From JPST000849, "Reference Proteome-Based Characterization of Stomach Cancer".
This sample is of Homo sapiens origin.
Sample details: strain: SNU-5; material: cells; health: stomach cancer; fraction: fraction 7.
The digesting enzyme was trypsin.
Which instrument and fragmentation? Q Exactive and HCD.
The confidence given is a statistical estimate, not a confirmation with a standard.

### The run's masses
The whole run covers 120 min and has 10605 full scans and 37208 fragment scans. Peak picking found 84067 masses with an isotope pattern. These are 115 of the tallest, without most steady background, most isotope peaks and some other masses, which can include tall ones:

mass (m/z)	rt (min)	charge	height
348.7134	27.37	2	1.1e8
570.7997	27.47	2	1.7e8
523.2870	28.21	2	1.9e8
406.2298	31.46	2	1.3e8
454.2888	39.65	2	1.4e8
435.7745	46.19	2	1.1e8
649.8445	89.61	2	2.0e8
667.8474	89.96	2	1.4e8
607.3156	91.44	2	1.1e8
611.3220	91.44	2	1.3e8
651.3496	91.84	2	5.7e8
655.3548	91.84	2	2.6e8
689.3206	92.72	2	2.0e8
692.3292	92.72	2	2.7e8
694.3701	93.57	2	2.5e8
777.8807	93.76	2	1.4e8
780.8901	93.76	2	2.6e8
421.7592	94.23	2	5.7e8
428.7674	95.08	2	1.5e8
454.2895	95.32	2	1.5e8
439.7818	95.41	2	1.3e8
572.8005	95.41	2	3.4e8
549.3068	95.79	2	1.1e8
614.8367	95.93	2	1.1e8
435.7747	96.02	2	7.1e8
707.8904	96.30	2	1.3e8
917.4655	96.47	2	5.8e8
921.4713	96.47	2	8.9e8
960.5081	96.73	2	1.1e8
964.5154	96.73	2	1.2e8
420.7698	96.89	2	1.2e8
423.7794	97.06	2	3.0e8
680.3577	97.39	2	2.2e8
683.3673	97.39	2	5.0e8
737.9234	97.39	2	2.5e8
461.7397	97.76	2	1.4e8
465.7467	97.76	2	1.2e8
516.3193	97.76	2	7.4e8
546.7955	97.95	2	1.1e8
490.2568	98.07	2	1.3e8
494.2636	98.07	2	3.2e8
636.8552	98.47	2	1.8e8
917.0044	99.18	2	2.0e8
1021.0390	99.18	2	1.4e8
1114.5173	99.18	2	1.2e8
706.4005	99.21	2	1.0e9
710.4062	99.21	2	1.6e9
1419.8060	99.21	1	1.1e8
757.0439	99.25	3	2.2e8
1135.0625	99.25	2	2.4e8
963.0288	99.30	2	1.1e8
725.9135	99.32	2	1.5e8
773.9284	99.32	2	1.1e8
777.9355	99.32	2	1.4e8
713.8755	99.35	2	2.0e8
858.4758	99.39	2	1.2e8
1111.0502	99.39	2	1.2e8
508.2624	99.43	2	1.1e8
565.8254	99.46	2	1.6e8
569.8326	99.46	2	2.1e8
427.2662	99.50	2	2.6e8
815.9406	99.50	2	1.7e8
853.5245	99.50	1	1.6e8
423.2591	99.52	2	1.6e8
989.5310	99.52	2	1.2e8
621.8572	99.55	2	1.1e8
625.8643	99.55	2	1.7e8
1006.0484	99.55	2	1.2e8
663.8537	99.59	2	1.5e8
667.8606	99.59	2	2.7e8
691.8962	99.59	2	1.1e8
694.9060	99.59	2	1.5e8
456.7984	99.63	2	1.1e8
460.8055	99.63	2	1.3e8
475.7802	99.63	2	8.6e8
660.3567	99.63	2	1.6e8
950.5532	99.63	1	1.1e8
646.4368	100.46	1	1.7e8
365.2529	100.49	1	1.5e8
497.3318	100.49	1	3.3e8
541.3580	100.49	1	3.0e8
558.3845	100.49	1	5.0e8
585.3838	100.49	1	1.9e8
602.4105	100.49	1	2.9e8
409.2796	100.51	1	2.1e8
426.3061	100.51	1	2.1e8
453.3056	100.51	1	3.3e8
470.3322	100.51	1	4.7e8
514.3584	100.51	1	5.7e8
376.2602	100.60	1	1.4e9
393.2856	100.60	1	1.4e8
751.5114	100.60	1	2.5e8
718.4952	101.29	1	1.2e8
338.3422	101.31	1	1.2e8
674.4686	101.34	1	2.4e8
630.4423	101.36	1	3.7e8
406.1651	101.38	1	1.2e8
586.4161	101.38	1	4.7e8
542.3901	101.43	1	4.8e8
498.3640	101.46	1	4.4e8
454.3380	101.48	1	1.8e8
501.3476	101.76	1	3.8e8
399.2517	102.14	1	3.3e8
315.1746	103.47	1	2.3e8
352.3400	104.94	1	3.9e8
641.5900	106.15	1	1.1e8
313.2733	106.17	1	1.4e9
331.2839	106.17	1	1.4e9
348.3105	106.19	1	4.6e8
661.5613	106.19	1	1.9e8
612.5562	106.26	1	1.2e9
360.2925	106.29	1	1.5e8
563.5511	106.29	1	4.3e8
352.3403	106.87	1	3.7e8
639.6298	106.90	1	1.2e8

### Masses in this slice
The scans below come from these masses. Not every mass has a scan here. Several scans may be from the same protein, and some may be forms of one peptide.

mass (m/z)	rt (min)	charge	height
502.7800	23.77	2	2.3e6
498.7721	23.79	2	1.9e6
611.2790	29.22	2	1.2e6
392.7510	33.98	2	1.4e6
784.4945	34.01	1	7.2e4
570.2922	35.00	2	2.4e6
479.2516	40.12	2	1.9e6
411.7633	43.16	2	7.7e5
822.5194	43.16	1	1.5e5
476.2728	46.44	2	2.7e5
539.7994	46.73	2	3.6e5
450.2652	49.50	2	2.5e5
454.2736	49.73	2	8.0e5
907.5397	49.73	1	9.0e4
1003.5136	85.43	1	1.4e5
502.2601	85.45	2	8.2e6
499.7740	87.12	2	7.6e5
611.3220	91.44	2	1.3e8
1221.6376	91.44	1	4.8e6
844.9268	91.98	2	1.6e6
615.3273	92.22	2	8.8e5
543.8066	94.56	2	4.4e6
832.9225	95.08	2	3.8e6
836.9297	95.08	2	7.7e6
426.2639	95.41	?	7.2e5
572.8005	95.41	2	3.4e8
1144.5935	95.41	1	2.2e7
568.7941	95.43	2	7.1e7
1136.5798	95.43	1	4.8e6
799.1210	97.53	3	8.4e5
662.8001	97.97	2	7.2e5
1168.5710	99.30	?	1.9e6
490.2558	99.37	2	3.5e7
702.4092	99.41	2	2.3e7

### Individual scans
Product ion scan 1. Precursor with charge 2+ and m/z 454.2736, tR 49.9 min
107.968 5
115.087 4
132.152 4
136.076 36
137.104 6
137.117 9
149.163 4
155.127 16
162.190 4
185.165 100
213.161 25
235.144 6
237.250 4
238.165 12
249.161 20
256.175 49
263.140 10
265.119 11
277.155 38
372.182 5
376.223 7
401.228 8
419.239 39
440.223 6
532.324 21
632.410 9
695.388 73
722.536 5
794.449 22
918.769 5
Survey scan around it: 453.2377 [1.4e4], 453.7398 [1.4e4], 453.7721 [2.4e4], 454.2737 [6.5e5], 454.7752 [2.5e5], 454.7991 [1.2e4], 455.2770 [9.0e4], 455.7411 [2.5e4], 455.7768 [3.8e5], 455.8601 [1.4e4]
Matches:
#1 IVYLYTK[Label:13C(6)15N(2)] (0.99)
Matched peaks:
immonium Y: 136.076
y1-H2O: 137.117
y1: 155.127
a2: 185.165
b2: 213.161
internal VY-CO: 235.144
y2-H2O: 238.165
internal YL-CO: 249.161
y2: 256.175
internal VY: 263.140
internal YT: 265.119
internal YL: 277.155
b3: 376.223
y3-H2O: 401.228
y3: 419.239
internal YLY: 440.223
y4: 532.324
y5: 695.388
y6: 794.449

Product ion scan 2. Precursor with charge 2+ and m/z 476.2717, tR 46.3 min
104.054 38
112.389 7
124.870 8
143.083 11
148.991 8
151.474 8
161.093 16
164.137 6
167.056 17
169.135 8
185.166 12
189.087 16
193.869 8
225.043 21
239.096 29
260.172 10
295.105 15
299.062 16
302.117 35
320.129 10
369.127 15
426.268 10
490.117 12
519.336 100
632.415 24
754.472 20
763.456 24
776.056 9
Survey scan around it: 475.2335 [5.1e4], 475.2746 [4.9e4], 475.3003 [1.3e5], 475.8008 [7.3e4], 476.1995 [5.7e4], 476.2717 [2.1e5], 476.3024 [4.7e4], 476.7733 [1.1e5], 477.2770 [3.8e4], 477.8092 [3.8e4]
Matches:
#1 STMLPAAVR[Label:13C(6)] (0.35)
Matched peaks:
immonium M: 104.054
internal AA: 143.083
a2: 161.093
b2: 189.087
y5 2+: 260.172
b3-H2O: 302.117
b3: 320.129
y5: 519.336
y6: 632.415
y7: 763.456

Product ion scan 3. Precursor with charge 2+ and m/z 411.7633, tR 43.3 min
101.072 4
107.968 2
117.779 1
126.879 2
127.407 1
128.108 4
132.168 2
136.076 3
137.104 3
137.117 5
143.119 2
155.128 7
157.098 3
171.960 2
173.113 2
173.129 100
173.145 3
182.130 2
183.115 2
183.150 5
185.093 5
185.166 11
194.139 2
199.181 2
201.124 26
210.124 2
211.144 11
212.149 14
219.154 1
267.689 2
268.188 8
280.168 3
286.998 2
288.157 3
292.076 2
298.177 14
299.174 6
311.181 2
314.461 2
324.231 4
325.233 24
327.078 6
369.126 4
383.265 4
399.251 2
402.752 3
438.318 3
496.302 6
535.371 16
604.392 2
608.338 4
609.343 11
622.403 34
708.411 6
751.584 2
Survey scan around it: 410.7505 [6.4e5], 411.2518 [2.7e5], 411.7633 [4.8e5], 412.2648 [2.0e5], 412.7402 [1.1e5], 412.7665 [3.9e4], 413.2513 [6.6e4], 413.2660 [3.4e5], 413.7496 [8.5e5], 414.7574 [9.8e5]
Matches:
#1 SLSPIIGK[Label:13C(6)15N(2)] (0.99)
Matched peaks:
y1-H2O: 137.117
y1: 155.128
internal SP-CO: 157.098
a2: 173.129
b2-H2O: 183.115
internal PI-CO: 183.150
internal SP: 185.093
y2-H2O: 194.139
b2: 201.124
internal PI: 211.144
y2: 212.149
y5 2+: 268.188
internal LSP-H2O: 280.168
b3: 288.157
internal LSP: 298.177
internal PII: 324.231
y3: 325.233
y4: 438.318
y5: 535.371
y6-H2O: 604.392
y6: 622.403

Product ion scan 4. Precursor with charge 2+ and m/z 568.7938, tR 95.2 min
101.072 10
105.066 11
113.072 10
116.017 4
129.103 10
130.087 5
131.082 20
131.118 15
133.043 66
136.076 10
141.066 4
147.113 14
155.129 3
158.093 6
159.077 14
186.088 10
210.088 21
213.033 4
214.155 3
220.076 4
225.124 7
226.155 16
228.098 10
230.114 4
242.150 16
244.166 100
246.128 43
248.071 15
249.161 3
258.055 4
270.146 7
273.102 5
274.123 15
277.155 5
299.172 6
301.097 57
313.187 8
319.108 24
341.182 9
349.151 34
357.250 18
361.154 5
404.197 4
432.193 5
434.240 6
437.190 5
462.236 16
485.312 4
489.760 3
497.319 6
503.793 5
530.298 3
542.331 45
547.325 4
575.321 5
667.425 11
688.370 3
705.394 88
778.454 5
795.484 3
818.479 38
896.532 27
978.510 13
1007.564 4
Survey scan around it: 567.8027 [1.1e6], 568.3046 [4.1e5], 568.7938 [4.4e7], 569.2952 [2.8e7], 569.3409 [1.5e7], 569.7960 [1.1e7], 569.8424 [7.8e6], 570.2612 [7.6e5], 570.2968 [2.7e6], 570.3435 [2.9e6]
Matches:
#1 ASC[Carbamidomethyl]LYGQLPK (0.99)
Matched peaks:
immonium Q: 101.072
y1-H2O: 129.103
y1-NH3: 130.087
a2: 131.082
immonium C(cam): 133.043
immonium Y: 136.076
b2-H2O: 141.066
y1: 147.113
internal GQ-CO: 158.093
b2: 159.077
internal GQ: 186.088
internal QL-CO: 214.155
internal SC[Carbamidomethyl]-CO: 220.076
y2-H2O: 226.155
internal QL: 242.150
y2: 244.166
internal C[Carbamidomethyl]L-CO: 246.128
internal SC[Carbamidomethyl]: 248.071
internal LY-CO: 249.161
internal C[Carbamidomethyl]L: 274.123
internal LY: 277.155
internal GQL: 299.172
b3-H2O: 301.097
b3: 319.108
internal YGQ: 349.151
y3: 357.250
internal SC[Carbamidomethyl]L: 361.154
a4: 404.197
b4: 432.193
internal C[Carbamidomethyl]LY: 437.190
internal LYGQ: 462.236
y4: 485.312
y8 2+: 489.760
y5: 542.331
y6-NH3: 688.370
y6: 705.394
y7: 818.479
y8: 978.510

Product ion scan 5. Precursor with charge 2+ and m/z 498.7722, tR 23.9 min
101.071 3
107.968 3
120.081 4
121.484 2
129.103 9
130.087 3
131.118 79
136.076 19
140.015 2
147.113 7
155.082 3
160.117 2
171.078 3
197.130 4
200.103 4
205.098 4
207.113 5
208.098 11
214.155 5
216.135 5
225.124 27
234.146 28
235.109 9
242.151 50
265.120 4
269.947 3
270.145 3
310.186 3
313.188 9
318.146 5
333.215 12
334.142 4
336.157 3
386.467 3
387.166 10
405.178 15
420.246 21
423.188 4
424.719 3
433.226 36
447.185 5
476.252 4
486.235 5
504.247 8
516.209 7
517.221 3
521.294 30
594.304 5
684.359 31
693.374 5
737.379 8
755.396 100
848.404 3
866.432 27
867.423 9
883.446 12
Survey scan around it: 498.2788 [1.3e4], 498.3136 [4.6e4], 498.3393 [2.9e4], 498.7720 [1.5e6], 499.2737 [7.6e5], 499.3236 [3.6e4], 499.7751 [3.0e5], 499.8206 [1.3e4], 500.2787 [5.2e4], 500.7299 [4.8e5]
Matches:
#1 LQAYTSVSK (0.99)
Matched peaks:
immonium Q: 101.071
y1-H2O: 129.103
y1-NH3: 130.087
immonium Y: 136.076
y1: 147.113
internal QA: 200.103
internal AY-CO: 207.113
a2: 214.155
y2-H2O: 216.135
b2-NH3: 225.124
y2: 234.146
internal AY: 235.109
b2: 242.151
internal YT: 265.120
b3: 313.188
internal AYT-H2O: 318.146
y3: 333.215
internal AYT: 336.157
y4: 420.246
internal AYTS: 423.188
y8-H2O 2+: 433.226
b4: 476.252
y5: 521.294
y6: 684.359
y7-H2O: 737.379
y7: 755.396
y8-NH3: 866.432

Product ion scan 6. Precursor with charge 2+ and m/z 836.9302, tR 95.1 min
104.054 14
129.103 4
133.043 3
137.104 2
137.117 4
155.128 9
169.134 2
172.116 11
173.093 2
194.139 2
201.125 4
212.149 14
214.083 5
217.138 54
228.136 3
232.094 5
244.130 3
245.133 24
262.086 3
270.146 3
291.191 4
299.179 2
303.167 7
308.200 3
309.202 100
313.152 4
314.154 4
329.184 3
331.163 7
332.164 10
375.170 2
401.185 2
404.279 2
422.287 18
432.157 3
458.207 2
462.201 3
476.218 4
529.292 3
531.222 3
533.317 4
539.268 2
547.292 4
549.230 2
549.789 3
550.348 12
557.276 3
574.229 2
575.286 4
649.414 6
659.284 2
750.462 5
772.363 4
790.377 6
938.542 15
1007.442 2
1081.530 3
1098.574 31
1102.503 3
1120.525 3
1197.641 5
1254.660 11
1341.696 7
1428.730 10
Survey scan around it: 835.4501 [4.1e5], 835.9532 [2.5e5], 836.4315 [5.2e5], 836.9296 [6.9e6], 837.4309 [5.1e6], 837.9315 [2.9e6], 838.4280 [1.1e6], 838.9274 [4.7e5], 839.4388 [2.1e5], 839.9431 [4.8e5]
Matches:
#1 MLSSGVC[Carbamidomethyl]TSTVQLPGK[Label:13C(6)15N(2)] (0.99)
Matched peaks:
immonium M: 104.054
immonium C(cam): 133.043
y1-H2O: 137.117
y1: 155.128
y2-H2O: 194.139
internal LS: 201.125
y2: 212.149
internal SSG-H2O: 214.083
a2: 217.138
internal VQ: 228.136
internal SSG: 232.094
internal SGV: 244.130
b2: 245.133
internal C[Carbamidomethyl]T: 262.086
y3-H2O: 291.191
y3: 309.202
b3-H2O: 314.154
internal TVQ: 329.184
internal SSGV: 331.163
b3: 332.164
b4-H2O: 401.185
y4-H2O: 404.279
y4: 422.287
b5-H2O: 458.207
b5: 476.218
y5-NH3: 533.317
a6: 547.292
y10 2+: 549.789
y5: 550.348
b6-H2O: 557.276
b6: 575.286
y6: 649.414
y7: 750.462
y9: 938.542
y10: 1098.574
y11: 1197.641
y12: 1254.660
y13: 1341.696
y14: 1428.730

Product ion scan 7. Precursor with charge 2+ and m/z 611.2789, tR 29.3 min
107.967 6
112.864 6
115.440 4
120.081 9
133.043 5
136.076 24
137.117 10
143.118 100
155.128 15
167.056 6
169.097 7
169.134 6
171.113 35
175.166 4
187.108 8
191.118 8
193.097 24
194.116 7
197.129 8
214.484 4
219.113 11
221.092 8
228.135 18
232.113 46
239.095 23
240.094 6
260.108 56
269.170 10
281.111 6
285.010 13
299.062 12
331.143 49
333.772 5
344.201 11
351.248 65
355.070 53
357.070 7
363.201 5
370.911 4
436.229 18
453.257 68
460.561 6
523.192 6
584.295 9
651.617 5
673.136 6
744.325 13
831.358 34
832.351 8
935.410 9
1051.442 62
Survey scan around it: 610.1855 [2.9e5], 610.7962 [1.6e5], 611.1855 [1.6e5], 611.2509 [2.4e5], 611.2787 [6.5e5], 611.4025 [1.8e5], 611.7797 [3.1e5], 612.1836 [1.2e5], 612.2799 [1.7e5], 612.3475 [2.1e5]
Matches:
#1 AVGYSC[Carbamidomethyl]MPSNK[Label:13C(6)15N(2)] (0.99)
Matched peaks:
immonium C(cam): 133.043
immonium Y: 136.076
y1-H2O: 137.117
a2: 143.118
y1: 155.128
b2: 171.113
internal GY-CO: 193.097
internal GY: 221.092
b3: 228.135
y2: 269.170
y4-NH3: 436.229
y4: 453.257
y5: 584.295
y6: 744.325
y7: 831.358
y9: 1051.442

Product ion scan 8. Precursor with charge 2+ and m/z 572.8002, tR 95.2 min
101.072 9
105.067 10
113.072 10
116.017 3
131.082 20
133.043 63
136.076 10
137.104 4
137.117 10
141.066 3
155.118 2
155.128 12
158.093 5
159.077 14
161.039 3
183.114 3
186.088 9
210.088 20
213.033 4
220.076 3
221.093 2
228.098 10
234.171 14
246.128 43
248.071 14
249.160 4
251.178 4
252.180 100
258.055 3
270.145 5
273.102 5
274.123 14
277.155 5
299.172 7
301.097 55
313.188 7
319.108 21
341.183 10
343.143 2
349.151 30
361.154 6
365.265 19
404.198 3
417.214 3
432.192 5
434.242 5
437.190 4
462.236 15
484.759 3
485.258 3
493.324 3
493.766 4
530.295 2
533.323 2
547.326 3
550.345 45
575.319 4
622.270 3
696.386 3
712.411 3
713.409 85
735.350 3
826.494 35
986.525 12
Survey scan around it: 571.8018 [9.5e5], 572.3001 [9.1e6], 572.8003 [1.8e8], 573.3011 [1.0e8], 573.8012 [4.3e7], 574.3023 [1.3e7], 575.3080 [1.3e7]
Relative to scan 4, the neutral mass is about 8.01 Da heavier. Recurring here: scan 4's b2, b3 and b4. Moved by the same mass: that scan's y1 to 155.128, y2 to 252.180, y3 to 365.265, y4 to 493.324, y5 to 550.345.
Matches:
#1 ASC[Carbamidomethyl]LYGQLPK[Label:13C(6)15N(2)] (0.99)
Matched peaks:
immonium Q: 101.072
a2: 131.082
immonium C(cam): 133.043
immonium Y: 136.076
y1-H2O: 137.117
b2-H2O: 141.066
y1: 155.128
internal GQ-CO: 158.093
b2: 159.077
internal GQ: 186.088
internal SC[Carbamidomethyl]-CO: 220.076
internal YG: 221.093
y2-H2O: 234.171
internal C[Carbamidomethyl]L-CO: 246.128
internal SC[Carbamidomethyl]: 248.071
internal LY-CO: 249.160
y2: 252.180
internal C[Carbamidomethyl]L: 274.123
internal LY: 277.155
internal GQL: 299.172
b3-H2O: 301.097
b3: 319.108
internal SC[Carbamidomethyl]L-H2O: 343.143
internal YGQ: 349.151
internal SC[Carbamidomethyl]L: 361.154
y3: 365.265
a4: 404.198
b4: 432.192
internal C[Carbamidomethyl]LY: 437.190
internal LYGQ: 462.236
y8-NH3 2+: 485.258
y4: 493.324
y8 2+: 493.766
y5-NH3: 533.323
y5: 550.345
y6-NH3: 696.386
y6: 713.409
y7: 826.494
y8: 986.525

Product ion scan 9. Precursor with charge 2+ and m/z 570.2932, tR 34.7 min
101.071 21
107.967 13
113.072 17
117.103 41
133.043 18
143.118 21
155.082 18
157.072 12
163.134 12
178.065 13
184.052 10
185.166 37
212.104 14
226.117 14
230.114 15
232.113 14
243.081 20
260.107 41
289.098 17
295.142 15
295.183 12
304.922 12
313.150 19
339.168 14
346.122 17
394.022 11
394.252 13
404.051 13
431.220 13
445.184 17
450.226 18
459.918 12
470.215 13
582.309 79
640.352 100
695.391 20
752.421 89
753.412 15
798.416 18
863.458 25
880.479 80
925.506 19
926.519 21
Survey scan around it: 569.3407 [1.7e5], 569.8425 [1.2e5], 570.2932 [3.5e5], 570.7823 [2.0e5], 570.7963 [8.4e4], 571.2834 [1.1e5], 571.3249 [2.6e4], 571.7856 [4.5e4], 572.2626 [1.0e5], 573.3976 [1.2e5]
Matches:
#1 VC[Carbamidomethyl]QGIGMVNR[Label:13C(6)] (0.99)
Matched peaks:
immonium Q: 101.071
immonium C(cam): 133.043
a2: 232.113
b2: 260.107
y2: 295.183
internal C[Carbamidomethyl]QG: 346.122
y3: 394.252
b4: 445.184
y5: 582.309
y6: 695.391
y7: 752.421
y8-NH3: 863.458
y8: 880.479

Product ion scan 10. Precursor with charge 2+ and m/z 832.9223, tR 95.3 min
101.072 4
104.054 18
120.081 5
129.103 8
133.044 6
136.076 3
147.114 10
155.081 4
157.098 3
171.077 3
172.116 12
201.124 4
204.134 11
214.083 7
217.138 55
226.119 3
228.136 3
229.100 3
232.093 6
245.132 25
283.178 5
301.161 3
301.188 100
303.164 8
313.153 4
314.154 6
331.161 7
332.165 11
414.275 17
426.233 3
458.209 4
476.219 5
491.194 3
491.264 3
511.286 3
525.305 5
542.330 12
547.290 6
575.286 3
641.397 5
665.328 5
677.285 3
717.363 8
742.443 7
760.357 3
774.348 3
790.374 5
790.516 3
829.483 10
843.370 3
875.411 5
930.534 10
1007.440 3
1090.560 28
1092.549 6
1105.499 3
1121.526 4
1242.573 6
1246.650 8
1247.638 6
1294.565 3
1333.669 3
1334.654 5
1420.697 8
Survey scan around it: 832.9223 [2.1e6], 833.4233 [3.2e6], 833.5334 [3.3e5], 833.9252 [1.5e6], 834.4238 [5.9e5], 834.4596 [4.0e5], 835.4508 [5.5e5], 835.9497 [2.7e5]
Relative to scan 6, this peptide measures about 8.02 Da lighter. The peaks in common include that scan's b2, b3, b5 and b6. Moved by the same mass: that scan's y1 to 147.114, y2 to 204.134, y3 to 301.188, y4 to 414.275, y5 to 542.330.
Matches:
#1 MLSSGVC[Carbamidomethyl]TSTVQLPGK (0.99)
Matched peaks:
immonium Q: 101.072
immonium M: 104.054
y1-H2O: 129.103
immonium C(cam): 133.044
y1: 147.114
internal PG: 155.081
internal GV: 157.098
internal LS: 201.124
y2: 204.134
internal SSG-H2O: 214.083
a2: 217.138
internal VQ: 228.136
internal SSG: 232.093
b2: 245.132
y3-H2O: 283.178
y3: 301.188
b3-H2O: 314.154
internal SSGV: 331.161
b3: 332.165
y4: 414.275
b5-H2O: 458.209
b5: 476.219
y5-NH3: 525.305
y5: 542.330
a6: 547.290
b6: 575.286
y6: 641.397
y7: 742.443
y8: 829.483
y9: 930.534
y10: 1090.560
b11-H2O: 1105.499
y12: 1246.650
y13: 1333.669
y14: 1420.697

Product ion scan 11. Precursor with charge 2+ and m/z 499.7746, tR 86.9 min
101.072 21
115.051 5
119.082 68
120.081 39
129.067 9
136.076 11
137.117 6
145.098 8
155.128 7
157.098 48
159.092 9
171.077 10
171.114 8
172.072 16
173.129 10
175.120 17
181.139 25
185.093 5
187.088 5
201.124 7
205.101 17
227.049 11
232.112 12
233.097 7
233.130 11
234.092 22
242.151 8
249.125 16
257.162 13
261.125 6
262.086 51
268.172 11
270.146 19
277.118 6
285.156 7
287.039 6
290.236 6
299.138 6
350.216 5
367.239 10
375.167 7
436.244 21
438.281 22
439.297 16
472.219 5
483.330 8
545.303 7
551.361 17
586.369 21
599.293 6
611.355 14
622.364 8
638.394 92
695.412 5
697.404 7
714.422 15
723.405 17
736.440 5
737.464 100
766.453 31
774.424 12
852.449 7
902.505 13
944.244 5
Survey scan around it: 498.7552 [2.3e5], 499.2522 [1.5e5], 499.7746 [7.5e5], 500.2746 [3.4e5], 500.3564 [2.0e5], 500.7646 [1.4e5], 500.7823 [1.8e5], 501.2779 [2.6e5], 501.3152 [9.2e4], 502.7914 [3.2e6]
Matches:
#1 TC[Carbamidomethyl]VSLAVSR[Label:13C(6)] (0.99)
Matched peaks:
y1: 181.139
a2: 234.092
b2: 262.086
y2: 268.172
y3-NH3: 350.216
y3: 367.239
y4: 438.281
y5: 551.361
y6: 638.394
y7: 737.464

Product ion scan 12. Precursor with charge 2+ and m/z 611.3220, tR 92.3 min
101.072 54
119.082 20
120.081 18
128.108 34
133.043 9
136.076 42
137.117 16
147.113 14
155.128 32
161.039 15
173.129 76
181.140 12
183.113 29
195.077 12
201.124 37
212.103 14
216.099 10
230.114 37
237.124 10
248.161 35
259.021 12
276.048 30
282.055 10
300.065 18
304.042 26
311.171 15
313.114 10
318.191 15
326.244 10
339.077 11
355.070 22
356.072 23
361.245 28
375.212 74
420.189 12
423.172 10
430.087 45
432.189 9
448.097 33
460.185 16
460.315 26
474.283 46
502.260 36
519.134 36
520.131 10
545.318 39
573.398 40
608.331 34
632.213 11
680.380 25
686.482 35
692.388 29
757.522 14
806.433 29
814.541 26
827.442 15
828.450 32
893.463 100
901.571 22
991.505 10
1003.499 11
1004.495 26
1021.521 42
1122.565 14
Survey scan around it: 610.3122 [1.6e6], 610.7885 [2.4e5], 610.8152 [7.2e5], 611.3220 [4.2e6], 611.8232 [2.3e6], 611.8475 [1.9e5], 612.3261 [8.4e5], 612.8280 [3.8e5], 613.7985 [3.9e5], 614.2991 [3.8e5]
Matches:
#1 C[Carbamidomethyl]C[Carbamidomethyl]SGAIIVLTK (0.99)
Matched peaks:
a1: 133.043
y1: 147.113
y2: 248.161
y3: 361.245
y4: 460.315
y5: 573.398
y6: 686.482
y7: 757.522
y8: 814.541
y9: 901.571

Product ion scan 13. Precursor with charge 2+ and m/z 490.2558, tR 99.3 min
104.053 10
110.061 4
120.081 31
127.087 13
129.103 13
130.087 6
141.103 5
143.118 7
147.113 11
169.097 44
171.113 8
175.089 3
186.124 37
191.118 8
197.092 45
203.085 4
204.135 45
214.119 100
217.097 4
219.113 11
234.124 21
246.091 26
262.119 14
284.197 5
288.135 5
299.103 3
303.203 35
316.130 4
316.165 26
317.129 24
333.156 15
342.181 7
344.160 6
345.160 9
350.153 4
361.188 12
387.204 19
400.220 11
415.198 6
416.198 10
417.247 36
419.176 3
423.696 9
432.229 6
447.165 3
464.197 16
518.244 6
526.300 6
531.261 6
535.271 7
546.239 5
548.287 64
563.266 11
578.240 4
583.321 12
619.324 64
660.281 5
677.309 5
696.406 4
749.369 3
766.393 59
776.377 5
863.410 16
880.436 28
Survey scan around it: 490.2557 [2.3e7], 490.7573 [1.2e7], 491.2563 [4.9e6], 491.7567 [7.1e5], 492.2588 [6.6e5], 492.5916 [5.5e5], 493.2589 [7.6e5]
Matches:
#1 VNFAMNVGK (0.99)
Matched peaks:
immonium M: 104.053
immonium F: 120.081
y1-H2O: 129.103
y1-NH3: 130.087
y1: 147.113
internal AM-CO: 175.089
a2: 186.124
internal FA-CO: 191.118
b2-NH3: 197.092
internal AM: 203.085
y2: 204.135
b2: 214.119
internal FA: 219.113
internal NF-CO: 234.124
internal MN: 246.091
internal NF: 262.119
y3: 303.203
internal AMN: 317.129
internal NFA: 333.156
b3-NH3: 344.160
internal MNV: 345.160
internal FAM: 350.153
b3: 361.188
y4-NH3: 400.220
b4-NH3: 415.198
internal AMNV: 416.198
y4: 417.247
b4: 432.229
internal NFAM: 464.197
y5-NH3: 531.261
a5: 535.271
b5-NH3: 546.239
y5: 548.287
b5: 563.266
y6: 619.324
b6-NH3: 660.281
b6: 677.309
y7-NH3: 749.369
y7: 766.393
b7: 776.377
y8-NH3: 863.410
y8: 880.436

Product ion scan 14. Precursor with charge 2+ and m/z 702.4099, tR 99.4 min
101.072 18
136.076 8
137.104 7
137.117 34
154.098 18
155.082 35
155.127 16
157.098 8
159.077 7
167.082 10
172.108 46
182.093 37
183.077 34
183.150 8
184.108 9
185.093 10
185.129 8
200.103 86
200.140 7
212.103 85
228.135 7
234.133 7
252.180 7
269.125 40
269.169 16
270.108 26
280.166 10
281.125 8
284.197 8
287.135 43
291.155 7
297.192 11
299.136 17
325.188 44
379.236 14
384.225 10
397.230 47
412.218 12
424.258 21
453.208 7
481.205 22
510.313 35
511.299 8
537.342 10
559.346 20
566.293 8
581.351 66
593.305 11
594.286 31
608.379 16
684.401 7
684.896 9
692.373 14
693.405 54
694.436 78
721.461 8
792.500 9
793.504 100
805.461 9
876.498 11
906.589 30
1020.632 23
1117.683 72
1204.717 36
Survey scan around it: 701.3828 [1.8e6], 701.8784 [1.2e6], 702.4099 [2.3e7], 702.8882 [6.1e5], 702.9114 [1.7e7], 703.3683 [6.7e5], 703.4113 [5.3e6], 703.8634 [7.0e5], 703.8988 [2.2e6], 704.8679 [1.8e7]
Matches:
#1 QASPNIVIALAGNK[Label:13C(6)15N(2)] (0.99)
Matched peaks:
a1: 101.072
y1-H2O: 137.117
y1: 155.127
internal SP-CO: 157.098
internal AS: 159.077
internal SP-H2O: 167.082
a2: 172.108
b2-H2O: 182.093
b2-NH3: 183.077
internal PN-CO: 184.108
internal SP: 185.093
internal IA: 185.129
b2: 200.103
internal NI-CO: 200.140
internal PN: 212.103
internal NI: 228.135
b3-H2O: 269.125
y2: 269.169
b3-NH3: 270.108
internal SPN-H2O: 281.125
internal VIA: 284.197
b3: 287.135
internal SPN: 299.136
internal PNI: 325.188
y4: 397.230
internal SPNI: 412.218
internal PNIV: 424.258
b5-NH3: 481.205
y5: 510.313
internal PNIVI: 537.342
y11 2+: 559.346
y6: 581.351
b6-H2O: 593.305
b6-NH3: 594.286
internal PNIVIA: 608.379
b7-H2O: 692.373
prec-H2O 2+: 693.405
y7: 694.436
y8: 793.504
b8-H2O: 805.461
b9-H2O: 876.498
y9: 906.589
y10: 1020.632
y11: 1117.683
y12: 1204.717

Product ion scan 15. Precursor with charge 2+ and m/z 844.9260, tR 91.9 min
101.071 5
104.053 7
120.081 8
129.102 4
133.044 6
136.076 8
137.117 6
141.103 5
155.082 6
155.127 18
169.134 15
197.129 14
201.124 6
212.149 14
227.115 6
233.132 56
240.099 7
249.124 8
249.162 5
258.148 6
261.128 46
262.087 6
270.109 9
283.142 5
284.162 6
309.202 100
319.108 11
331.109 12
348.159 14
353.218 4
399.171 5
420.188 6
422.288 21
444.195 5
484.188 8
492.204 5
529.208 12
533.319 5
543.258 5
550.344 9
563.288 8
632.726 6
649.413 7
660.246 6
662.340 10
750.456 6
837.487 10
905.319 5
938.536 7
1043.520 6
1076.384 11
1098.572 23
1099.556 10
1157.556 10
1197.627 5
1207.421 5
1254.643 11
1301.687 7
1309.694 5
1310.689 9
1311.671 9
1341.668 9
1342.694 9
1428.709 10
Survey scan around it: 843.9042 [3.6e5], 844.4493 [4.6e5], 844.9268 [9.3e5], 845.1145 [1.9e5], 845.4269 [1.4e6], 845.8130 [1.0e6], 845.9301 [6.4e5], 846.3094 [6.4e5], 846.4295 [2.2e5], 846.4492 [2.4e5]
Compared with scan 6, this peptide measures about 15.99 Da heavier. Shared peaks include scan 6's y6, y7, y9, y10, y11, y12, y13 and y14. Shifted by that mass: that scan's b2 to 261.128, b3 to 348.159, b5 to 492.204.
Matches:
#1 M[Oxidation]LSSGVC[Carbamidomethyl]TSTVQLPGK[Label:13C(6)15N(2)] (0.99)
Matched peaks:
immonium Q: 101.071
immonium M: 104.053
immonium C(cam): 133.044
y1-H2O: 137.117
internal PG: 155.082
y1: 155.127
b2-CH4SO: 197.129
internal LS: 201.124
y2: 212.149
a2: 233.132
b2: 261.128
internal C[Carbamidomethyl]T: 262.087
b3-CH4SO: 284.162
y3: 309.202
b3: 348.159
y4: 422.288
b5: 492.204
y5-NH3: 533.319
y5: 550.344
y6: 649.413
y13-H2O 2+: 662.340
y7: 750.456
y8: 837.487
y9: 938.536
y10: 1098.572
y11: 1197.627
y12: 1254.643
y13: 1341.668
y14: 1428.709

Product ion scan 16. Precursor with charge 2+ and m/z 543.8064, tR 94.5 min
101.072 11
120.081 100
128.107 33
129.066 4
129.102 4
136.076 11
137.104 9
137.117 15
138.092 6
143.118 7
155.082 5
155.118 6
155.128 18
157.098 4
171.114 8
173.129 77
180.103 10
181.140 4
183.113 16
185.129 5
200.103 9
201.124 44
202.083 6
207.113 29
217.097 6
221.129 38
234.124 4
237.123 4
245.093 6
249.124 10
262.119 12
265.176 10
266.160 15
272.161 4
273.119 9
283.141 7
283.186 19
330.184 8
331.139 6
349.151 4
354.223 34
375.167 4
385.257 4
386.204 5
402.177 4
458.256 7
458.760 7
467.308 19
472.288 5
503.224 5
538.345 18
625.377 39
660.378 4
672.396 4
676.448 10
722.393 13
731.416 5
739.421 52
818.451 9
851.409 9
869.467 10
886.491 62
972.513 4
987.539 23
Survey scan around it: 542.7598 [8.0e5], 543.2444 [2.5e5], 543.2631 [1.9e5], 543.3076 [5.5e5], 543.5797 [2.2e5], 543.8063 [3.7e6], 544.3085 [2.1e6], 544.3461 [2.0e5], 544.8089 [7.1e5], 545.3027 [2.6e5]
Matches:
#1 VTFNSALAQK[Label:13C(6)15N(2)] (0.99)
Matched peaks:
immonium Q: 101.072
immonium F: 120.081
y1-H2O: 137.117
y1: 155.128
a2: 173.129
b2-H2O: 183.113
internal AL: 185.129
internal AQ: 200.103
b2: 201.124
internal NS: 202.083
internal TF-CO: 221.129
internal FN-CO: 234.124
internal TF: 249.124
internal FN: 262.119
y2-H2O: 265.176
y2-NH3: 266.160
internal SAL: 272.161
internal NSA: 273.119
y2: 283.186
b3-H2O: 330.184
internal FNS-H2O: 331.139
internal FNS: 349.151
y3: 354.223
internal NSAL: 386.204
y4: 467.308
y5: 538.345
y6: 625.377
y7-NH3: 722.393
y7: 739.421
y8-NH3: 869.467
y8: 886.491
y9: 987.539

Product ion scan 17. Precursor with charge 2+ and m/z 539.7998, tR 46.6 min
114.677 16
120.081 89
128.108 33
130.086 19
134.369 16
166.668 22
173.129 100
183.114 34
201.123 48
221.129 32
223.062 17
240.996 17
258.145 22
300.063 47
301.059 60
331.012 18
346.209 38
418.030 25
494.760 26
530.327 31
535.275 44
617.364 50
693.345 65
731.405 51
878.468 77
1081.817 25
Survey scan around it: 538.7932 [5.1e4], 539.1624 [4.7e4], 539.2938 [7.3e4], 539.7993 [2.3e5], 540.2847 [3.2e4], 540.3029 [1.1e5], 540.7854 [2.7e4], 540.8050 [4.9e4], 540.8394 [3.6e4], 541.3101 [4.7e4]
Relative to scan 16, the neutral mass is about 8.01 Da lighter. The peaks in common include scan 16's b2. Moved by the same mass: that scan's y3 to 346.209, y5 to 530.327, y6 to 617.364, y7 to 731.405, y8 to 878.468.
Matches:
#1 VTFNSALAQK (0.99)
Matched peaks:
immonium F: 120.081
y1-NH3: 130.086
a2: 173.129
b2-H2O: 183.114
b2: 201.123
y2-NH3: 258.145
y3: 346.209
y5: 530.327
y6: 617.364
y7: 731.405
y8: 878.468

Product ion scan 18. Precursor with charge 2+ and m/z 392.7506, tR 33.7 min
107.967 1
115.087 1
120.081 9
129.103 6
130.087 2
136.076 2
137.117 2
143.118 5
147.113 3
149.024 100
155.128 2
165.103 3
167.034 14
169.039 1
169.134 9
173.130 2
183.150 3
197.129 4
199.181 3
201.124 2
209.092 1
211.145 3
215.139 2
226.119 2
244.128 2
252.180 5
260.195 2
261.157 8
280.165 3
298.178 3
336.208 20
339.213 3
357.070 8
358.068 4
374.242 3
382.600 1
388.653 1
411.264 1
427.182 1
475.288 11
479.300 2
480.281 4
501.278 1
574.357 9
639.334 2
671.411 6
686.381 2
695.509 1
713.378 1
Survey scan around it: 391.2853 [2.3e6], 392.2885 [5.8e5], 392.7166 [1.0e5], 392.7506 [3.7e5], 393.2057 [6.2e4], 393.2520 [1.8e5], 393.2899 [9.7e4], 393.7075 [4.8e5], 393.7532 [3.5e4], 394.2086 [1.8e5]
Matches:
#1 LPVTINK (0.99)
Matched peaks:
y1-H2O: 129.103
y1-NH3: 130.087
y1: 147.113
a2: 183.150
b2: 211.145
y2-NH3: 244.128
y2: 261.157
internal PVT-H2O: 280.165
internal PVT: 298.178
y6 2+: 336.208
y3: 374.242
b4: 411.264
y4: 475.288
y5: 574.357
y6: 671.411

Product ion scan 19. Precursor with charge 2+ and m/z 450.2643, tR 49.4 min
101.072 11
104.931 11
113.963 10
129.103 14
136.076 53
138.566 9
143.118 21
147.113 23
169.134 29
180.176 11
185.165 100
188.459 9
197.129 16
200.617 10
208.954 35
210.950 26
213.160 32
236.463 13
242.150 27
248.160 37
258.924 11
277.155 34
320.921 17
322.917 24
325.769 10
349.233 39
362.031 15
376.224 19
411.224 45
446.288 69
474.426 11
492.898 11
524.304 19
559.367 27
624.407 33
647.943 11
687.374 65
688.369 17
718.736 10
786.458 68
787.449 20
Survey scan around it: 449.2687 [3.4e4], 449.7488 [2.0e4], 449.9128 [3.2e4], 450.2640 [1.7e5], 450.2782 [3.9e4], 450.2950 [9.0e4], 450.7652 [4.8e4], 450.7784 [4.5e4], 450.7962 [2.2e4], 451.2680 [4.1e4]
Against scan 1, this peptide measures about 8.02 Da lighter. Recurring here: that scan's b2 and b3. Moved by the same mass: scan 1's y1 to 147.113, y2 to 248.160, y3 to 411.224, y4 to 524.304, y5 to 687.374.
Matches:
#1 IVYLYTK (0.98)
Matched peaks:
y1-H2O: 129.103
immonium Y: 136.076
y1: 147.113
a2: 185.165
b2: 213.160
y2: 248.160
b3: 376.224
y3: 411.224
y4: 524.304
y5: 687.374

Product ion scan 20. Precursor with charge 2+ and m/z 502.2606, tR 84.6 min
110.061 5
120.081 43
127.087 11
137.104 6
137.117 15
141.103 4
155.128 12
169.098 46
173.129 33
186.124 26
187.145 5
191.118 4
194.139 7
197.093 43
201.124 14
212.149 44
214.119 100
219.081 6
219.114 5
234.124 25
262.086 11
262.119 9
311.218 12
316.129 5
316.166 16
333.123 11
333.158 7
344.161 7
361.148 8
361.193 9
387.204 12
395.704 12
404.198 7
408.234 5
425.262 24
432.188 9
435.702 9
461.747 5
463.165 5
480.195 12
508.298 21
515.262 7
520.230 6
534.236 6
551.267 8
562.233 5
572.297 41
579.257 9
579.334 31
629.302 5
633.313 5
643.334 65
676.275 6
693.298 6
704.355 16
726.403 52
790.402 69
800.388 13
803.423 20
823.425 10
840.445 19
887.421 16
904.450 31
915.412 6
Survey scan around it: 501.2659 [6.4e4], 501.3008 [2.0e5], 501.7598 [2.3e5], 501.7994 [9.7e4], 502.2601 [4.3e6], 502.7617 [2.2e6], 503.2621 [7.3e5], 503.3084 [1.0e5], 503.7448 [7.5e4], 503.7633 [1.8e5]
Relative to scan 13, this peptide measures about 24.01 Da heavier. Recurring here: that scan's b2 and b3. Moved by the same mass: scan 13's y5 to 572.297, y6 to 643.334, y7 to 790.402, y8 to 904.450.
Matches:
#1 VNFAM[Oxidation]NVGK[Label:13C(6)15N(2)] (0.99)
Matched peaks:
immonium F: 120.081
y1-H2O: 137.117
y1: 155.128
a2: 186.124
internal FA-CO: 191.118
y2-H2O: 194.139
b2-NH3: 197.093
y2: 212.149
b2: 214.119
internal AM[Oxidation]: 219.081
internal FA: 219.114
internal NF-CO: 234.124
internal M[Oxidation]N: 262.086
internal NF: 262.119
y3: 311.218
internal AM[Oxidation]N: 333.123
internal NFA: 333.158
b3-NH3: 344.161
b3: 361.193
y7 2+: 395.704
y4-NH3: 408.234
y4: 425.262
internal NFAM[Oxidation]: 480.195
y5-CH4SO: 508.298
b5-CH4SO: 515.262
a5: 551.267
b5-NH3: 562.233
y5: 572.297
b5: 579.257
y6-CH4SO: 579.334
b6-CH4SO: 629.302
y6: 643.334
b6-NH3: 676.275
b6: 693.298
y7-CH4SO: 726.403
y7: 790.402
y8-CH4SO: 840.445
y8-NH3: 887.421
y8: 904.450

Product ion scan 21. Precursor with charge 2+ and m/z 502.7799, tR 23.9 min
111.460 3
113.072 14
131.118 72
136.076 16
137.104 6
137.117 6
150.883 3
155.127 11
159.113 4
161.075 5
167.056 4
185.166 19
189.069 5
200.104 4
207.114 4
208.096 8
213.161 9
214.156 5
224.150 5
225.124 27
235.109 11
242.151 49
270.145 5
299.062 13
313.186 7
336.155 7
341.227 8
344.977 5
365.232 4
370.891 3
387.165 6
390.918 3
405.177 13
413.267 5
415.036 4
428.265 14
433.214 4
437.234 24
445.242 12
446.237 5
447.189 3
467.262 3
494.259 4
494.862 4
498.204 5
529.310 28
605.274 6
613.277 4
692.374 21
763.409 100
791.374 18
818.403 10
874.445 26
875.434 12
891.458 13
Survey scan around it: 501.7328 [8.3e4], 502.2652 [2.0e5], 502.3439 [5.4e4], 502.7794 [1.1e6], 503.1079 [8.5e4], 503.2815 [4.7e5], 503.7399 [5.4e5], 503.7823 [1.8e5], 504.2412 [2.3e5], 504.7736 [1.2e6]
Compared with scan 5, the neutral mass is about 8.02 Da heavier. The peaks in common include that scan's b2 and b3. Shifted by that mass: that scan's y1 to 155.127, y3 to 341.227, y4 to 428.265, y5 to 529.310, y6 to 692.374.
Matches:
#1 LQAYTSVSK[Label:13C(6)15N(2)] (0.99)
Matched peaks:
immonium Y: 136.076
y1-H2O: 137.117
y1: 155.127
internal QA: 200.104
internal AY-CO: 207.114
a2: 214.156
y2-H2O: 224.150
b2-NH3: 225.124
internal AY: 235.109
b2: 242.151
b3: 313.186
internal AYT: 336.155
y3: 341.227
y4: 428.265
y8-H2O 2+: 437.234
y8 2+: 446.237
prec-NH3 2+: 494.259
y5: 529.310
y6: 692.374
b7: 763.409
y8-NH3: 874.445
y8: 891.458

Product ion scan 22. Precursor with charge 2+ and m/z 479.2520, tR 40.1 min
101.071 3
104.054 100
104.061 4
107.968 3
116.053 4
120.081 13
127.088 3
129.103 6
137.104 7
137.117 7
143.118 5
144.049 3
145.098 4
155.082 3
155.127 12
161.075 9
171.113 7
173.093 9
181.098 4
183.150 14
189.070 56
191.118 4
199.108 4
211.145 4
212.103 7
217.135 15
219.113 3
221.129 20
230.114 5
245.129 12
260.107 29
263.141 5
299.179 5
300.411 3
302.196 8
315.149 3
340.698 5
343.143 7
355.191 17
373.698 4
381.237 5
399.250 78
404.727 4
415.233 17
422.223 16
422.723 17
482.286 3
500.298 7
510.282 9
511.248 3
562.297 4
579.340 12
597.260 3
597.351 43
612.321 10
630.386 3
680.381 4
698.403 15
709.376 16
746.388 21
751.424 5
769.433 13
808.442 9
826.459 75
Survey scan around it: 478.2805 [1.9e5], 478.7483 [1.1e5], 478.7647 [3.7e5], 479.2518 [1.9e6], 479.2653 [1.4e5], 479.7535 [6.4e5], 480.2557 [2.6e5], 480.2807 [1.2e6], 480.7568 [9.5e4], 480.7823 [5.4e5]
Matches:
#1 MGATPTPFK[Label:13C(6)15N(2)] (0.99)
Matched peaks:
immonium M: 104.054
immonium F: 120.081
y1-H2O: 137.117
internal AT-CO: 145.098
internal AT-H2O: 155.082
y1: 155.127
a2: 161.075
internal TP-CO: 171.113
internal AT: 173.093
internal TP-H2O: 181.098
b2: 189.070
internal TP: 199.108
internal GAT-H2O: 212.103
internal PF-CO: 217.135
internal GAT: 230.114
internal PF: 245.129
b3: 260.107
y5 2+: 299.179
y2: 302.196
y6-H2O 2+: 340.698
b4-H2O: 343.143
y3-H2O: 381.237
y3: 399.250
y8-H2O 2+: 404.727
y4-H2O: 482.286
y4: 500.298
y5-H2O: 579.340
y5: 597.351
y6-H2O: 680.381
y6: 698.403
y7-H2O: 751.424
y7: 769.433
y8-H2O: 808.442
y8: 826.459

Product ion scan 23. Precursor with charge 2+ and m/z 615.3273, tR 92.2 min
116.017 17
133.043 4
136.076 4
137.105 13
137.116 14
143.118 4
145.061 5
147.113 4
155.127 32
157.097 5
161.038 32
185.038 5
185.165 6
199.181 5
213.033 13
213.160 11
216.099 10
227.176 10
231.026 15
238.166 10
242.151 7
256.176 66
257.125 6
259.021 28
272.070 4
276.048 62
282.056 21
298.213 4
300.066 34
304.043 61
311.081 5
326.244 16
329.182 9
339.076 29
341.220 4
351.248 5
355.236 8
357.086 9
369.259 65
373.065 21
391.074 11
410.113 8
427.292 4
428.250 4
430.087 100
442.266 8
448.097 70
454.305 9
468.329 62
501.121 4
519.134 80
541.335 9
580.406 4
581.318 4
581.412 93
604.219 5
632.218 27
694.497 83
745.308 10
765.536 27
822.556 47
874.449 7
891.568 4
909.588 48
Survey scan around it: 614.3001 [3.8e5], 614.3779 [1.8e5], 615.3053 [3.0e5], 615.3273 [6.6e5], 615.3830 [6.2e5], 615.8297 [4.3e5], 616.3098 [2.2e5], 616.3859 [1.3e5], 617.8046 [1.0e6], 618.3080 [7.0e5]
Against scan 12, this peptide measures about 8.01 Da heavier. Shifted by that mass: that scan's y1 to 155.127, y2 to 256.176, y3 to 369.259, y4 to 468.329, y5 to 581.412.
Matches:
#1 C[Carbamidomethyl]C[Carbamidomethyl]SGAIIVLTK[Label:13C(6)15N(2)] (0.99)
Matched peaks:
a1: 133.043
y1-H2O: 137.116
y1: 155.127
internal SGA: 216.099
y2-H2O: 238.166
internal GAI: 242.151
y2: 256.176
internal AII: 298.213
internal IIV: 326.244
internal SGAI: 329.182
y3-H2O: 351.248
internal GAII: 355.236
y3: 369.259
internal IVLT: 427.292
y4: 468.329
y5: 581.412
y6: 694.497
y7: 765.536
y8: 822.556
y9: 909.588

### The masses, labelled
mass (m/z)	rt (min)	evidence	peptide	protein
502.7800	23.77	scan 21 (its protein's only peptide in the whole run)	LQAYTSVSK[Label:13C(6)15N(2)]	NCKAP1 (rests on one peptide)
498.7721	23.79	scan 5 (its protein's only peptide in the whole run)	LQAYTSVSK	NCKAP1 (rests on one peptide)
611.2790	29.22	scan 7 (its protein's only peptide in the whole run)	AVGYSC[Carbamidomethyl]MPSNK[Label:13C(6)15N(2)]	NUP54 (rests on one peptide)
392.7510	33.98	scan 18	LPVTINK	AP2A1
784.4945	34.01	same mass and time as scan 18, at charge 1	LPVTINK	AP2A1
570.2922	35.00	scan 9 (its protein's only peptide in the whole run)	VC[Carbamidomethyl]QGIGMVNR[Label:13C(6)]	PPIL1 (rests on one peptide)
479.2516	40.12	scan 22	MGATPTPFK[Label:13C(6)15N(2)]	TJP2
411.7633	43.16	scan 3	SLSPIIGK[Label:13C(6)15N(2)]	EPB41L1
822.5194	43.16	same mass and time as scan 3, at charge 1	SLSPIIGK[Label:13C(6)15N(2)]	EPB41L1
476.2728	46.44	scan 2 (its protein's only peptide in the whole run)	STMLPAAVR[Label:13C(6)] (only a guess)	SEC24D, if the peptide is right (rests on one peptide)
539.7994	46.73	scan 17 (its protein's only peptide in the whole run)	VTFNSALAQK	ITM2B (rests on one peptide)
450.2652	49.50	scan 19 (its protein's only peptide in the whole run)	IVYLYTK	RPL34 (rests on one peptide)
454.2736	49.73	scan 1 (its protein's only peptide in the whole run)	IVYLYTK[Label:13C(6)15N(2)]	RPL34 (rests on one peptide)
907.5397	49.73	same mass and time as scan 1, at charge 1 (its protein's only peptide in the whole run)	IVYLYTK[Label:13C(6)15N(2)]	RPL34 (rests on one peptide)
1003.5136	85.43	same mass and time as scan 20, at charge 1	VNFAM[Oxidation]NVGK[Label:13C(6)15N(2)]	PKM
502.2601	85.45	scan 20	VNFAM[Oxidation]NVGK[Label:13C(6)15N(2)]	PKM
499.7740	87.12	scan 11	TC[Carbamidomethyl]VSLAVSR[Label:13C(6)]	AP2A1
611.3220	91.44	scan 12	C[Carbamidomethyl]C[Carbamidomethyl]SGAIIVLTK	PKM
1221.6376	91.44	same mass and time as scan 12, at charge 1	C[Carbamidomethyl]C[Carbamidomethyl]SGAIIVLTK	PKM
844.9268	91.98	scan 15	M[Oxidation]LSSGVC[Carbamidomethyl]TSTVQLPGK[Label:13C(6)15N(2)]	RDH11
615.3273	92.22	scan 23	C[Carbamidomethyl]C[Carbamidomethyl]SGAIIVLTK[Label:13C(6)15N(2)]	PKM
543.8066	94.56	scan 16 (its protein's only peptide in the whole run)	VTFNSALAQK[Label:13C(6)15N(2)]	ITM2B (rests on one peptide)
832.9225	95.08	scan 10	MLSSGVC[Carbamidomethyl]TSTVQLPGK	RDH11
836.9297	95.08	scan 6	MLSSGVC[Carbamidomethyl]TSTVQLPGK[Label:13C(6)15N(2)]	RDH11
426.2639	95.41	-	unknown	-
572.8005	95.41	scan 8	ASC[Carbamidomethyl]LYGQLPK[Label:13C(6)15N(2)]	GSTP1
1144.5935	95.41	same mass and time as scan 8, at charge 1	ASC[Carbamidomethyl]LYGQLPK[Label:13C(6)15N(2)]	GSTP1
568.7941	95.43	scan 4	ASC[Carbamidomethyl]LYGQLPK	GSTP1
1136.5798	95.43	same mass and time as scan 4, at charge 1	ASC[Carbamidomethyl]LYGQLPK	GSTP1
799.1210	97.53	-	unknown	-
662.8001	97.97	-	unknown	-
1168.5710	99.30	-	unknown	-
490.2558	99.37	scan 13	VNFAMNVGK	PKM
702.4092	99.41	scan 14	QASPNIVIALAGNK[Label:13C(6)15N(2)]	RAB5C

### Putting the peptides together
- Scans 11 and 18: 2 peptides of AP-2 complex subunit alpha-1 (AP2A1, O95782). These scans cover residues 224-232 and 857-863 of its 977 residues.
- Scans 12, 13, 20 and 23: 2 peptides of Pyruvate kinase PKM (PKM, P14618). These scans cover residues 423-433 and 490-498 of its 531 residues.